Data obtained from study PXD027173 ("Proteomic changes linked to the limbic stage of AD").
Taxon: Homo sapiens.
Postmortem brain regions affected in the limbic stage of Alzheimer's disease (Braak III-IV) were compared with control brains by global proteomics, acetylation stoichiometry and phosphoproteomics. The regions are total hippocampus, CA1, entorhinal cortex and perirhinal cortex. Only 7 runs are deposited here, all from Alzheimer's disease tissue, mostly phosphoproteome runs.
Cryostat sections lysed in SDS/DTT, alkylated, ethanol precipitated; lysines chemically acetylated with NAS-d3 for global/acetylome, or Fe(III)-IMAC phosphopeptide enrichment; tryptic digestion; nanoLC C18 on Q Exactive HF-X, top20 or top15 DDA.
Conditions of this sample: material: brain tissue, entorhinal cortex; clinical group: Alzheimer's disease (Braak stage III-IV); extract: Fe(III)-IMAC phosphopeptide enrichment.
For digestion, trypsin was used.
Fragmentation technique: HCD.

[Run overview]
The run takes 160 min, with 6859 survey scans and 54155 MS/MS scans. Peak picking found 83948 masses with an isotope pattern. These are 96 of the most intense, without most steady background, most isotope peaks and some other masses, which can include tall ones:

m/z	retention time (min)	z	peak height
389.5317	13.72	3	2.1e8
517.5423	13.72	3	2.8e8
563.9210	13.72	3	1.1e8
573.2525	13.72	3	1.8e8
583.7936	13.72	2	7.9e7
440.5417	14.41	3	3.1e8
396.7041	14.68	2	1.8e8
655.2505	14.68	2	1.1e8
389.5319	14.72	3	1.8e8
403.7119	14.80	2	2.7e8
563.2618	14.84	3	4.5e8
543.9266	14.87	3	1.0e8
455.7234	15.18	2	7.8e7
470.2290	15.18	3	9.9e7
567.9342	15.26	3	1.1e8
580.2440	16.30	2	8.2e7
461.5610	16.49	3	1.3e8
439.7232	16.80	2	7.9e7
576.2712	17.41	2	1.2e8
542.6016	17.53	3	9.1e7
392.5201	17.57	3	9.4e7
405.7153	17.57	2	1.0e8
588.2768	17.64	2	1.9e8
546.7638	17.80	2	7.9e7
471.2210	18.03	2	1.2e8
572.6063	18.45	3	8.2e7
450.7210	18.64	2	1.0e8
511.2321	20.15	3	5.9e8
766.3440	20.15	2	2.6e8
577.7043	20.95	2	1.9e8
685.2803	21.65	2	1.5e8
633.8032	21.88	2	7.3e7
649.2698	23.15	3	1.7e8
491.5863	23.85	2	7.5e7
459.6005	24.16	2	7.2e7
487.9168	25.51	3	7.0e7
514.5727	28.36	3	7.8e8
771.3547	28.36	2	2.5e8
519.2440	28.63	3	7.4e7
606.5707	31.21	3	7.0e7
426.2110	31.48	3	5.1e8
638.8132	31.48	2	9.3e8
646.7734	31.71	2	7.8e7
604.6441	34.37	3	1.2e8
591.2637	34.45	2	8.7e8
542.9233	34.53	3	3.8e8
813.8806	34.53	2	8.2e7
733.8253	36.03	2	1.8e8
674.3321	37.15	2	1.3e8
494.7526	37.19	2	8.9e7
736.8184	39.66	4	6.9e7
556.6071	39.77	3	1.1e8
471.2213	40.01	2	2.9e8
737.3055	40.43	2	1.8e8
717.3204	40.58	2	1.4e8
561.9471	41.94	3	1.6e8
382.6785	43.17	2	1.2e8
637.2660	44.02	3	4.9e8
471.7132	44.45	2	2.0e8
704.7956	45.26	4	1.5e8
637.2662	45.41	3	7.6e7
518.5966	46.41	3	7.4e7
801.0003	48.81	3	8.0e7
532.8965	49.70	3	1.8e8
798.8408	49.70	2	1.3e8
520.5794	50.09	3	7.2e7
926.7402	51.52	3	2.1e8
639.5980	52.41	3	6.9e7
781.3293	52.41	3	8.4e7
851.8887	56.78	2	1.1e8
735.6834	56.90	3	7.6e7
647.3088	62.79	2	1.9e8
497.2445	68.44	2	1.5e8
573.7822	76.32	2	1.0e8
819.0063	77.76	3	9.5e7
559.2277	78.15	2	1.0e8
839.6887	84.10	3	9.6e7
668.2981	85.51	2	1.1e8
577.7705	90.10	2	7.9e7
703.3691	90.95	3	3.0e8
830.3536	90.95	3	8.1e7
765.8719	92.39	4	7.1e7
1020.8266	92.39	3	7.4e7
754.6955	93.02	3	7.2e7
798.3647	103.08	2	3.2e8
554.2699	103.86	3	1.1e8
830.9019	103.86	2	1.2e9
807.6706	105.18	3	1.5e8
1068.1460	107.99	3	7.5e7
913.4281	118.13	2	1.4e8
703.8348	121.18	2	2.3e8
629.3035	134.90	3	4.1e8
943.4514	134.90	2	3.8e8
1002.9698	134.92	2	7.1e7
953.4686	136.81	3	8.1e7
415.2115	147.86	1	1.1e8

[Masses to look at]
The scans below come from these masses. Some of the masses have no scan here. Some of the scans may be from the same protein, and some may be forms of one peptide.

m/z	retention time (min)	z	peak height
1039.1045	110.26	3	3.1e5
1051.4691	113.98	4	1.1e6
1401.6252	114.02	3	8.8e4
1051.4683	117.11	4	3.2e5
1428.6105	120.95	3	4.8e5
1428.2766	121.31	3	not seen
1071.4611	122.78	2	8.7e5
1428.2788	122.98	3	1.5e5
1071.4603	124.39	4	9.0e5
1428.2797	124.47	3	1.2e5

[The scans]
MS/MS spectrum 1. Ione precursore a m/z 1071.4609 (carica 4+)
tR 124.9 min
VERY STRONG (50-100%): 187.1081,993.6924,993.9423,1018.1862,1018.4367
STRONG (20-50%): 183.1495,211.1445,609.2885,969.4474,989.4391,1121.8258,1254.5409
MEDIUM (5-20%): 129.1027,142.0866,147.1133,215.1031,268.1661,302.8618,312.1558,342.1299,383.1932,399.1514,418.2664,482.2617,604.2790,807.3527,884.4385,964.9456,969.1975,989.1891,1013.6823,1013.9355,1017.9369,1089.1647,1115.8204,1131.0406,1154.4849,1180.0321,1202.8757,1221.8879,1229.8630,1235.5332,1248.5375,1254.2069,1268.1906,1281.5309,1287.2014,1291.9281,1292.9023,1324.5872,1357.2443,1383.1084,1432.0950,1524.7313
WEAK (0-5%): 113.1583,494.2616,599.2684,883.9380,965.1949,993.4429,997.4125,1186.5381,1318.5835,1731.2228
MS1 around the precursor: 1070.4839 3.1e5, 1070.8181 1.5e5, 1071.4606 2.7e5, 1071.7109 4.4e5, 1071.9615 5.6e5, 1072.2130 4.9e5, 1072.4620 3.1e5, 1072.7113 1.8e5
Labelled peaks: 147.1133 [y1]; 418.2664 [y4]; 1186.5381 [y11]; 1524.7313 [y14]; 883.9380 [y16(2+)]; 1017.9369 [y36(4+)]; 215.1031 [b2]; 312.1558 [b3]; 482.2617 [b5]; 129.1027 [y1-H2O]; 1180.0321 [y21-NH3(2+)]; 187.1081 [a2]; 884.4385 [y16(2+) iso1]
ID: DVPLGPEDPKEEDGS(ph)FDYSDEDNKPLQGSQTS(ph)LDGTIK 15% / DVPLGPEDPKEEDGSFDYS(ph)DEDNKPLQGSQTS(ph)LDGTIK 15% / DVPLGPEDPKEEDGS(ph)FDYSDEDNKPLQGSQT(ph)SLDGTIK 5% / DVPLGPEDPKEEDGSFDYS(ph)DEDNKPLQGSQT(ph)SLDGTIK 5% / anything else 60%
Protein: Neurofascin (NFASC, O94856), if the peptide is right

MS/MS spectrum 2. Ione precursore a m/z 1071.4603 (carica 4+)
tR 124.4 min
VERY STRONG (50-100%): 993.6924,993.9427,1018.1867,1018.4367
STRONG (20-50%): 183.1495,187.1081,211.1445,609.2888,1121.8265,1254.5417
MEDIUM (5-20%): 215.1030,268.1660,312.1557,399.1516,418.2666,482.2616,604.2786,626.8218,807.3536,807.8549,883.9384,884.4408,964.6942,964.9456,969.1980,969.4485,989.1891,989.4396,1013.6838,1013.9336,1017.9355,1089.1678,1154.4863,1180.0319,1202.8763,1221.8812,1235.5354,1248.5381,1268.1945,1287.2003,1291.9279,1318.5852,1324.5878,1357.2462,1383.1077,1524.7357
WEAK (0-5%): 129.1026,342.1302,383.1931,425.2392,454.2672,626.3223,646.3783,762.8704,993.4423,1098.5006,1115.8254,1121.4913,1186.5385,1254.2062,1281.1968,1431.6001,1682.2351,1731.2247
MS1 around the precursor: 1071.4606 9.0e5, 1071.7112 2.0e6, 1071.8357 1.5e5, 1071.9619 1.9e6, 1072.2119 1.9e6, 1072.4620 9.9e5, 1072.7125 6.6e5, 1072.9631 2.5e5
Labelled peaks: 418.2666 [y4]; 646.3783 [y6]; 1186.5385 [y11]; 1524.7357 [y14]; 762.8704 [y14(2+)]; 883.9384 [y16(2+)]; 1431.6001 [y25(2+)]; 1017.9355 [y36(4+)]; 215.1030 [b2]; 312.1557 [b3]; 425.2392 [b4]; 482.2616 [b5]; 129.1026 [y1-H2O]; 187.1081 [a2]; 454.2672 [a5]; 884.4408 [y16(2+) iso1]
ID: DVPLGPEDPKEEDGSFDYS(ph)DEDNKPLQGSQTS(ph)LDGTIK 20% / DVPLGPEDPKEEDGS(ph)FDYSDEDNKPLQGSQTS(ph)LDGTIK 20% / DVPLGPEDPKEEDGSFDYS(ph)DEDNKPLQGSQT(ph)SLDGTIK 10% / DVPLGPEDPKEEDGS(ph)FDYSDEDNKPLQGSQT(ph)SLDGTIK 10% / anything else 40%
Protein: Neurofascin (NFASC, O94856), if the peptide is right

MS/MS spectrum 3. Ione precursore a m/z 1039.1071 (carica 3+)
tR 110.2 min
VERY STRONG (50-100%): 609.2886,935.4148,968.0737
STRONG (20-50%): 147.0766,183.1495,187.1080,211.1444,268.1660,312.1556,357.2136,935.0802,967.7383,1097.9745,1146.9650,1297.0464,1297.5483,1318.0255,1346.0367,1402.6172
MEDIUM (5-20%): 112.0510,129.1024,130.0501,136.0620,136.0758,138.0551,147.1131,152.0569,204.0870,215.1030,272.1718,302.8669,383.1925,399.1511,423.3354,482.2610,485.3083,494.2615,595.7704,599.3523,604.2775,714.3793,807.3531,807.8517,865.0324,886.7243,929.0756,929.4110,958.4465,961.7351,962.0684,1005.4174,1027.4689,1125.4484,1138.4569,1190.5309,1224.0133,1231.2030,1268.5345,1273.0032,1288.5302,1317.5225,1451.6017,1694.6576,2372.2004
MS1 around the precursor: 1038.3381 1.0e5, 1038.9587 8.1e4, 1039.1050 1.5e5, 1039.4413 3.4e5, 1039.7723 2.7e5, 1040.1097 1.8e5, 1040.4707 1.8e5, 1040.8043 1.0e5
Labelled peaks: 147.0766 [y1]; 357.2136 [y3]; 485.3083 [y4]; 599.3523 [y5]; 714.3793 [y6]; 958.4465 [y8]; 1125.4484 [y9]; 1694.6576 [y14]; 1146.9650 [y19(2+)]; 1317.5225 [y22(2+)]; 1346.0367 [y23(2+)]; 967.7383 [y25(3+)]; 215.1030 [b2]; 312.1556 [b3]; 482.2610 [b5]; 130.0501 [y1-NH3]; 1027.4689 [y9-H3PO4]; 1190.5309 [y10-H3PO4]; 595.7704 [y10-H3PO4(2+)]; 1097.9745 [y19-H3PO4(2+)]; 1138.4569 [y19-NH3(2+)]; 1268.5345 [y22-H3PO4(2+)]; 1297.0464 [y23-H3PO4(2+)]; 187.1080 [a2]; 268.1660 [internal PLG]; 399.1511 [internal GPED]; 494.2615 [internal PLGPE]; 609.2886 [internal PLGPED]; 136.0758 [immonium Y]; 968.0737 [y25(3+) iso1]; 1297.5483 [y23-H3PO4(2+) iso1]; 1318.0255 [y22(2+) iso1]
ID: DVPLGPEDPKEEDGSFDYS(ph)DEDNKPLQ 99%
Protein: Neurofascin (NFASC, O94856)

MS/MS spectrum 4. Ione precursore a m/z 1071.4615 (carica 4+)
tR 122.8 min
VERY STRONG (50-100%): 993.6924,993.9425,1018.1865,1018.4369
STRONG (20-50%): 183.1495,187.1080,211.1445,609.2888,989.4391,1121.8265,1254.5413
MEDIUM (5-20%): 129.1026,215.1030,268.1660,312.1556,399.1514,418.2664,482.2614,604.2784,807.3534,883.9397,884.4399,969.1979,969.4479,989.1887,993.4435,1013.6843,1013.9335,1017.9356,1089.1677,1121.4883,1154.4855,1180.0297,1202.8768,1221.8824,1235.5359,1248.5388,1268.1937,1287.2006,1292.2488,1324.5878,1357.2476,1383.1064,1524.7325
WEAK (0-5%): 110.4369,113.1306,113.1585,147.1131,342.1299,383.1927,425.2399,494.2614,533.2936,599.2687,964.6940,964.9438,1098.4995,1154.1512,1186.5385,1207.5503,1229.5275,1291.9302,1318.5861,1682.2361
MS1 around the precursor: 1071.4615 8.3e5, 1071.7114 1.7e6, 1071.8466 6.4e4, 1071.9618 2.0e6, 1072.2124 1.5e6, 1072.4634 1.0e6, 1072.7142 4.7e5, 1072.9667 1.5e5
Labelled peaks: 147.1131 [y1]; 418.2664 [y4]; 533.2936 [y5]; 1186.5385 [y11]; 1524.7325 [y14]; 883.9397 [y16(2+)]; 1154.1512 [y30(3+)]; 1017.9356 [y36(4+)]; 215.1030 [b2]; 312.1556 [b3]; 425.2399 [b4]; 482.2614 [b5]; 129.1026 [y1-H2O]; 1098.4995 [y20-NH3(2+)]; 1180.0297 [y21-NH3(2+)]; 187.1080 [a2]; 884.4399 [y16(2+) iso1]
ID: DVPLGPEDPKEEDGS(ph)FDYSDEDNKPLQGSQTS(ph)LDGTIK 20% / DVPLGPEDPKEEDGSFDYS(ph)DEDNKPLQGSQTS(ph)LDGTIK 20% / DVPLGPEDPKEEDGS(ph)FDYSDEDNKPLQGSQT(ph)SLDGTIK 10% / DVPLGPEDPKEEDGSFDYS(ph)DEDNKPLQGSQT(ph)SLDGTIK 10% / anything else 40%
Protein: Neurofascin (NFASC, O94856), if the peptide is right

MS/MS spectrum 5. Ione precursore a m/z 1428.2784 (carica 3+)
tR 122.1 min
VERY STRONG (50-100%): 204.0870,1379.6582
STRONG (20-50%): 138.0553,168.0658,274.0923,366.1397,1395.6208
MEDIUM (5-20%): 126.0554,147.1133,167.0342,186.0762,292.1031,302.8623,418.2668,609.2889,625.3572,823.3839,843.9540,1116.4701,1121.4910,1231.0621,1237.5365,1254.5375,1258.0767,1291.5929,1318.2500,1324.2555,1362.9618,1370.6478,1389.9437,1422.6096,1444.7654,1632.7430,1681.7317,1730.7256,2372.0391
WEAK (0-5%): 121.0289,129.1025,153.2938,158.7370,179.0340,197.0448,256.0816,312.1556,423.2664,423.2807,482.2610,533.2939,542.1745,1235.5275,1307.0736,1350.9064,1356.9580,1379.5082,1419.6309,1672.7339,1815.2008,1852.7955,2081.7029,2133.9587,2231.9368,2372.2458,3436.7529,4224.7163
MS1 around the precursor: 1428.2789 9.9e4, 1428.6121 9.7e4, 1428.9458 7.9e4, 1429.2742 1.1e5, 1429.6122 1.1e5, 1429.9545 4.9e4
Labelled peaks: 147.1133 [y1]; 418.2668 [y4]; 533.2939 [y5]; 1444.7654 [y14]; 843.9540 [y16(2+)]; 1730.7256 [y30(2+)]; 312.1556 [b3]; 482.2610 [b5]; 823.3839 [b8]; 129.1025 [y1-H2O]; 1237.5365 [y22-NH3(2+)]; 1681.7317 [y30-H3PO4(2+)]; 1395.6208 [precursor-H3PO4(3+)]; 1422.6096 [precursor-NH3(3+)]
ID: DVPLGPEDPKEEDGS(ph)FDYS(ph)DEDNKPLQGSQTSLDGTIK 35% / DVPLGPEDPKEEDGS(ph)FDY(ph)SDEDNKPLQGSQTSLDGTIK 10% / DVPLGPEDPKEEDGSFDY(ph)S(ph)DEDNKPLQGSQTSLDGTIK 10% / anything else 45%
Protein: Neurofascin (NFASC, O94856), if the peptide is right

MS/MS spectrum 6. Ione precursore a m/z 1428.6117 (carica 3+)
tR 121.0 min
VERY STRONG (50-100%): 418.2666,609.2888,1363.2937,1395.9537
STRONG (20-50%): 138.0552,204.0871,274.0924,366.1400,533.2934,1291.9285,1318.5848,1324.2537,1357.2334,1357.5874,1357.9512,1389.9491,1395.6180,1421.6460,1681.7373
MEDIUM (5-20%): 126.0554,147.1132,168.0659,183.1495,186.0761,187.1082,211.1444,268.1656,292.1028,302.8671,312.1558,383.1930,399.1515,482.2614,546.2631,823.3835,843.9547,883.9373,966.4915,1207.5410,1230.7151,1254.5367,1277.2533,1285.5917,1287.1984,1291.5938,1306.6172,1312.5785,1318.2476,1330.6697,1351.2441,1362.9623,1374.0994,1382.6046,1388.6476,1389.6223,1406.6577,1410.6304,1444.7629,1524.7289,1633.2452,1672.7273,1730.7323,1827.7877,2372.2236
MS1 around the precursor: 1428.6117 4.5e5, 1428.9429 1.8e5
Labelled peaks: 147.1132 [y1]; 418.2666 [y4]; 533.2934 [y5]; 1524.7289 [y14]; 883.9373 [y16(2+)]; 1730.7323 [y30(2+)]; 312.1558 [b3]; 482.2614 [b5]; 823.3835 [b8]; 1306.6172 [b12]; 1421.6460 [b13]; 1827.7877 [b17]; 1382.6046 [y25-H3PO4(2+)]; 1681.7373 [y30-H3PO4(2+)]; 187.1082 [a2]; 1395.6180 [precursor-H3PO4(3+)]; 268.1656 [internal PLG]; 399.1515 [internal GPED]; 609.2888 [internal PLGPED]; 1395.9537 [precursor-H3PO4(3+) iso1]
ID: DVPLGPEDPKEEDGSFDYS(ph)DEDNKPLQGSQTS(ph)LDGTIK selected as M+1 15% / DVPLGPEDPKEEDGSFDYS(ph)DEDNKPLQGS(ph)QTSLDGTIK selected as M+1 15% / DVPLGPEDPKEEDGSFDY(ph)SDEDNKPLQGSQTS(ph)LDGTIK selected as M+1 15% / DVPLGPEDPKEEDGSFDYS(ph)DEDNKPLQGSQT(ph)SLDGTIK selected as M+1 10% / anything else 45%
Protein: Neurofascin (NFASC, O94856), if the peptide is right

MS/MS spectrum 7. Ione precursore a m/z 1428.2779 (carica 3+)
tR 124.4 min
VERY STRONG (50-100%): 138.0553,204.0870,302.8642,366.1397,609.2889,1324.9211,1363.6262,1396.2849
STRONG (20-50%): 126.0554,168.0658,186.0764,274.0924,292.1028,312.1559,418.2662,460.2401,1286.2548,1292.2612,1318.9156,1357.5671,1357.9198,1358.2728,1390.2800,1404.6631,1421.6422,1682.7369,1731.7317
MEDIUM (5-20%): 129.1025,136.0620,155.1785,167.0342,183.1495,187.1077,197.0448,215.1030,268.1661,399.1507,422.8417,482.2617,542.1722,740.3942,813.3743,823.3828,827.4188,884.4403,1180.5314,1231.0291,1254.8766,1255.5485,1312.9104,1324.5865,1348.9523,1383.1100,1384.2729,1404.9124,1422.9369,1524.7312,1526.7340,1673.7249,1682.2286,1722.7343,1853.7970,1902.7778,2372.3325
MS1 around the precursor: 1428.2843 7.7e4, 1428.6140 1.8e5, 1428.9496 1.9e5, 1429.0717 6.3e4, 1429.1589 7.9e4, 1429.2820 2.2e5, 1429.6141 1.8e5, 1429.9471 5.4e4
Labelled peaks: 418.2662 [y4]; 813.3743 [y7]; 215.1030 [b2]; 312.1559 [b3]; 482.2617 [b5]; 823.3828 [b8]; 1421.6422 [b13]; 129.1025 [y1-H2O]; 187.1077 [a2]
ID: DVPLGPEDPKEEDGSFDYSDEDNKPLQGS(ph)QTS(ph)LDGTIK 15% / DVPLGPEDPKEEDGSFDY(ph)SDEDNKPLQGSQTS(ph)LDGTIK 15% / DVPLGPEDPKEEDGS(ph)FDYSDEDNKPLQGSQTS(ph)LDGTIK 5% / DVPLGPEDPKEEDGSFDYSDEDNKPLQGSQT(ph)S(ph)LDGTIK 5% / anything else 60%
Protein: Neurofascin (NFASC, O94856), if the peptide is right

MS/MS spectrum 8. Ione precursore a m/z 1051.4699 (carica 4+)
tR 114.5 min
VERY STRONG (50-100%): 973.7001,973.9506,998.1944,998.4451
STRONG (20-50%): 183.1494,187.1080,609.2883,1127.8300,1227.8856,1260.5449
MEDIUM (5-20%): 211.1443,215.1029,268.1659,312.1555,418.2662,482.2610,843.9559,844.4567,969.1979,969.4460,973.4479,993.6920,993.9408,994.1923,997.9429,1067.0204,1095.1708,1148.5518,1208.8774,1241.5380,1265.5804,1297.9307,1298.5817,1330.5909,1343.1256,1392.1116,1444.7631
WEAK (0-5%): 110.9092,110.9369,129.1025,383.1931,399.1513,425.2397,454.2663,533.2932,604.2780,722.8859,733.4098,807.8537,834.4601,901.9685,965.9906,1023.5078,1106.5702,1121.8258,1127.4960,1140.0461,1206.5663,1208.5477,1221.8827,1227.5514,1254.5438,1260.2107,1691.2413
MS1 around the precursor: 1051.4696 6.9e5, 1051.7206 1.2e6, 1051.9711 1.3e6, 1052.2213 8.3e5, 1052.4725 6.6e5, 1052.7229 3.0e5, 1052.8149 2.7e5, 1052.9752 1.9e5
Against scan 3, the neutral mass is about 1087.55 Da heavier. The peaks in common include that scan's b2, b3 and b5. Moved by the same mass: that scan's y3 to 1444.7631 (y14 here).
Labelled peaks: 418.2662 [y4]; 533.2932 [y5]; 733.4098 [y7]; 834.4601 [y8]; 1106.5702 [y11]; 1444.7631 [y14]; 722.8859 [y14(2+)]; 843.9559 [y16(2+)]; 965.9906 [y18(2+)]; 1023.5078 [y19(2+)]; 1067.0204 [y20(2+)]; 1148.5518 [y21(2+)]; 1127.4960 [y30(3+)]; 1260.2107 [y34(3+)]; 997.9429 [y36(4+)]; 215.1029 [b2]; 312.1555 [b3]; 425.2397 [b4]; 482.2610 [b5]; 129.1025 [y1-H2O]; 1140.0461 [y21-NH3(2+)]; 187.1080 [a2]; 454.2663 [a5]; 844.4567 [y16(2+) iso1]
ID: DVPLGPEDPKEEDGS(ph)FDYSDEDNKPLQGSQTSLDGTIK 85% / anything else 15%
Protein: Neurofascin (NFASC, O94856)

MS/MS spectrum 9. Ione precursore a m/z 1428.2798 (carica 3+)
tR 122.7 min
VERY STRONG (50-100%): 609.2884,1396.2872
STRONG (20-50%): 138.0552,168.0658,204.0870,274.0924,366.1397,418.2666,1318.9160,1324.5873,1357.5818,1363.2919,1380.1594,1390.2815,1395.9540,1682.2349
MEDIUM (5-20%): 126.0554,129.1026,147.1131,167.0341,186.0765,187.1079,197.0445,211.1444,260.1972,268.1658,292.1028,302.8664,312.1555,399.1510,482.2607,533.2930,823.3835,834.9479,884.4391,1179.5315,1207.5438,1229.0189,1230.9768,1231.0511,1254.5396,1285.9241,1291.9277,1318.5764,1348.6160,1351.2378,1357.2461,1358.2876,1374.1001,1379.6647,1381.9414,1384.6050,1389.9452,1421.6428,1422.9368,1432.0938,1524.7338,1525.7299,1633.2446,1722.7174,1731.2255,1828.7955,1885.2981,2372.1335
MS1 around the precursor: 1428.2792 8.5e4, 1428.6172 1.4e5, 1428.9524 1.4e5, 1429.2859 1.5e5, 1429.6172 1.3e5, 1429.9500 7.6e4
Labelled peaks: 147.1131 [y1]; 260.1972 [y2]; 418.2666 [y4]; 533.2930 [y5]; 1524.7338 [y14]; 312.1555 [b3]; 482.2607 [b5]; 823.3835 [b8]; 1421.6428 [b13]; 129.1026 [y1-H2O]; 834.9479 [y16-H3PO4(2+)]; 1179.5315 [y21-H3PO4(2+)]; 187.1079 [a2]; 1525.7299 [y14 iso1]
ID: DVPLGPEDPKEEDGSFDYS(ph)DEDNKPLQGSQTS(ph)LDGTIK 20% / DVPLGPEDPKEEDGSFDYS(ph)DEDNKPLQGS(ph)QTSLDGTIK 15% / DVPLGPEDPKEEDGSFDY(ph)SDEDNKPLQGSQTS(ph)LDGTIK 15% / DVPLGPEDPKEEDGSFDYS(ph)DEDNKPLQGSQT(ph)SLDGTIK 10% / anything else 40%
Protein: Neurofascin (NFASC, O94856), if the peptide is right

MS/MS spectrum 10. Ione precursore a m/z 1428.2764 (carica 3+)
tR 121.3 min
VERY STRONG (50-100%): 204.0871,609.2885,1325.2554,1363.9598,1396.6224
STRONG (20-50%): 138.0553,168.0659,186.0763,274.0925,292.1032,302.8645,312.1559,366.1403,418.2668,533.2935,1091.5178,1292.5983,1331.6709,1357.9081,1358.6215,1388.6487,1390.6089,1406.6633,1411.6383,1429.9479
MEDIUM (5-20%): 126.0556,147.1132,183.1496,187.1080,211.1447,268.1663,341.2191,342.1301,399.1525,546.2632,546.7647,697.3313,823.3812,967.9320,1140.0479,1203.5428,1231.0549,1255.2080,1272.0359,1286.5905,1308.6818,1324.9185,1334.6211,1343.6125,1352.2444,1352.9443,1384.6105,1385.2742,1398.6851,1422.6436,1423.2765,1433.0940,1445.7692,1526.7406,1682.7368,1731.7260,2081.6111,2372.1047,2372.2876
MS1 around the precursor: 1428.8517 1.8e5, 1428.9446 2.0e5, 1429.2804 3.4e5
Labelled peaks: 147.1132 [y1]; 418.2668 [y4]; 533.2935 [y5]; 312.1559 [b3]; 823.3812 [b8]; 187.1080 [a2]
ID: DVPLGPEDPKEEDGSFDYSDEDNKPLQGS(ph)QTS(ph)LDGTIK 20% / DVPLGPEDPKEEDGSFDYSDEDNKPLQGS(ph)QT(ph)SLDGTIK 10% / DVPLGPEDPKEEDGSFDYSDEDNKPLQGSQT(ph)S(ph)LDGTIK 10% / anything else 60%
Protein: Neurofascin (NFASC, O94856), if the peptide is right

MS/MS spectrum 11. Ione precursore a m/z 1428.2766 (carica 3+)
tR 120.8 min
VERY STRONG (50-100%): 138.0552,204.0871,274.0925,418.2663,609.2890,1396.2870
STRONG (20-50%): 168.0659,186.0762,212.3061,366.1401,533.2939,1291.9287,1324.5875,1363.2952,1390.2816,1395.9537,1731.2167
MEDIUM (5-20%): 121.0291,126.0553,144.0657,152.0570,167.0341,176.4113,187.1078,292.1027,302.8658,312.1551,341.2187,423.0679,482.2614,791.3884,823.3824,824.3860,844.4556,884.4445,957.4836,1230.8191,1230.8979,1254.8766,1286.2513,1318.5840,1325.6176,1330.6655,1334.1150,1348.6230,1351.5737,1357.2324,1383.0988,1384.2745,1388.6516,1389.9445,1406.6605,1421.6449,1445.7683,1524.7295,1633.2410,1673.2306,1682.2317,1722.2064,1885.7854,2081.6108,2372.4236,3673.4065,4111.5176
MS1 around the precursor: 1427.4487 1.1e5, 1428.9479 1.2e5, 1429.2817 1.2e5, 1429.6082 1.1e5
Labelled peaks: 418.2663 [y4]; 533.2939 [y5]; 1524.7295 [y14]; 312.1551 [b3]; 482.2614 [b5]; 823.3824 [b8]; 1421.6449 [b13]; 1722.2064 [y30-NH3(2+)]; 187.1078 [a2]
ID: DVPLGPEDPKEEDGS(ph)FDYSDEDNKPLQGSQTS(ph)LDGTIK 10% / DVPLGPEDPKEEDGS(ph)FDYSDEDNKPLQGS(ph)QTSLDGTIK 5% / DVPLGPEDPKEEDGSFDY(ph)SDEDNKPLQGSQTS(ph)LDGTIK 5% / DVPLGPEDPKEEDGSFDYS(ph)DEDNKPLQGSQTS(ph)LDGTIK 5% / anything else 75%
Protein: Neurofascin (NFASC, O94856), if the peptide is right

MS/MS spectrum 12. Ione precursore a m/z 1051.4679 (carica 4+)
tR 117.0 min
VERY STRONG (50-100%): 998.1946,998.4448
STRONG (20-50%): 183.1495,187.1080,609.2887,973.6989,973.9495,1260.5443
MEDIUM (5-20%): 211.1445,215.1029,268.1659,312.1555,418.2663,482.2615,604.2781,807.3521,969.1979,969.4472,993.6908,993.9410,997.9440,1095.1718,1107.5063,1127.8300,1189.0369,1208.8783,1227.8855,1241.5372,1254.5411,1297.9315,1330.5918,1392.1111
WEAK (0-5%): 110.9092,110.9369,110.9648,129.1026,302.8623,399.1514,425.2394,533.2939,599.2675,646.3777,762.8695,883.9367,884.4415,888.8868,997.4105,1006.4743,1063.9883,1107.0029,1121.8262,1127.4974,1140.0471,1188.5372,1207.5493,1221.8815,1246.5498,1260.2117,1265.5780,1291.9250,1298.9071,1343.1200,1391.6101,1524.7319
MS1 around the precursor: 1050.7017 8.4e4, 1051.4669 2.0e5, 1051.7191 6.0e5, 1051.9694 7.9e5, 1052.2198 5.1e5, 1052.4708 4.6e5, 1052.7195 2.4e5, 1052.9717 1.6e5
Labelled peaks: 418.2663 [y4]; 533.2939 [y5]; 646.3777 [y6]; 1524.7319 [y14]; 762.8695 [y14(2+)]; 883.9367 [y16(2+)]; 1107.0029 [y20(2+)]; 1188.5372 [y21(2+)]; 1391.6101 [y25(2+)]; 1127.4974 [y30(3+)]; 1260.2117 [y34(3+)]; 997.9440 [y36(4+)]; 215.1029 [b2]; 312.1555 [b3]; 425.2394 [b4]; 482.2615 [b5]; 129.1026 [y1-H2O]; 187.1080 [a2]; 884.4415 [y16(2+) iso1]; 1107.5063 [y20(2+) iso1]; 1189.0369 [y21(2+) iso1]; 1392.1111 [y25(2+) iso1]
ID: DVPLGPEDPKEEDGSFDYSDEDNKPLQGSQTS(ph)LDGTIK 40% / DVPLGPEDPKEEDGSFDYSDEDNKPLQGS(ph)QTSLDGTIK 30% / DVPLGPEDPKEEDGSFDYSDEDNKPLQGSQT(ph)SLDGTIK 20%
Protein: Neurofascin (NFASC, O94856)

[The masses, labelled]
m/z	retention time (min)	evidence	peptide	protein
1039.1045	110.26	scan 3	DVPLGPEDPKEEDGSFDYS(ph)DEDNKPLQ	NFASC
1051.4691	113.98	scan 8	DVPLGPEDPKEEDGS(ph)FDYSDEDNKPLQGSQTSLDGTIK	NFASC
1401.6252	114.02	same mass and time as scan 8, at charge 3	DVPLGPEDPKEEDGS(ph)FDYSDEDNKPLQGSQTSLDGTIK	NFASC
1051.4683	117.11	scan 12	DVPLGPEDPKEEDGSFDYSDEDNKPLQGSQTS(ph)LDGTIK (site uncertain)	NFASC
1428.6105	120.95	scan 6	DVPLGPEDPKEEDGSFDYS(ph)DEDNKPLQGSQTS(ph)LDGTIK selected as M+1 (only a guess)	NFASC, if the peptide is right
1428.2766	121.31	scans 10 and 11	DVPLGPEDPKEEDGSFDYSDEDNKPLQGS(ph)QTS(ph)LDGTIK (only a guess)	NFASC, if the peptide is right
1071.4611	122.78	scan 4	DVPLGPEDPKEEDGS(ph)FDYSDEDNKPLQGSQTS(ph)LDGTIK (only a guess)	NFASC, if the peptide is right
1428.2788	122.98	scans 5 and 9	DVPLGPEDPKEEDGS(ph)FDYS(ph)DEDNKPLQGSQTSLDGTIK (only a guess)	NFASC, if the peptide is right
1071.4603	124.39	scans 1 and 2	DVPLGPEDPKEEDGSFDYS(ph)DEDNKPLQGSQTS(ph)LDGTIK (only a guess)	NFASC, if the peptide is right
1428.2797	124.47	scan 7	DVPLGPEDPKEEDGSFDYSDEDNKPLQGS(ph)QTS(ph)LDGTIK (only a guess)	NFASC, if the peptide is right

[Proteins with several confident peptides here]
- Scans 3, 8 and 12: 2 peptides of Neurofascin (NFASC, O94856). These scans cover residues 1253-1290 of its 1347 residues. Scans 1, 2, 4, 5, 6, 7, 9, 10 and 11 may belong here too.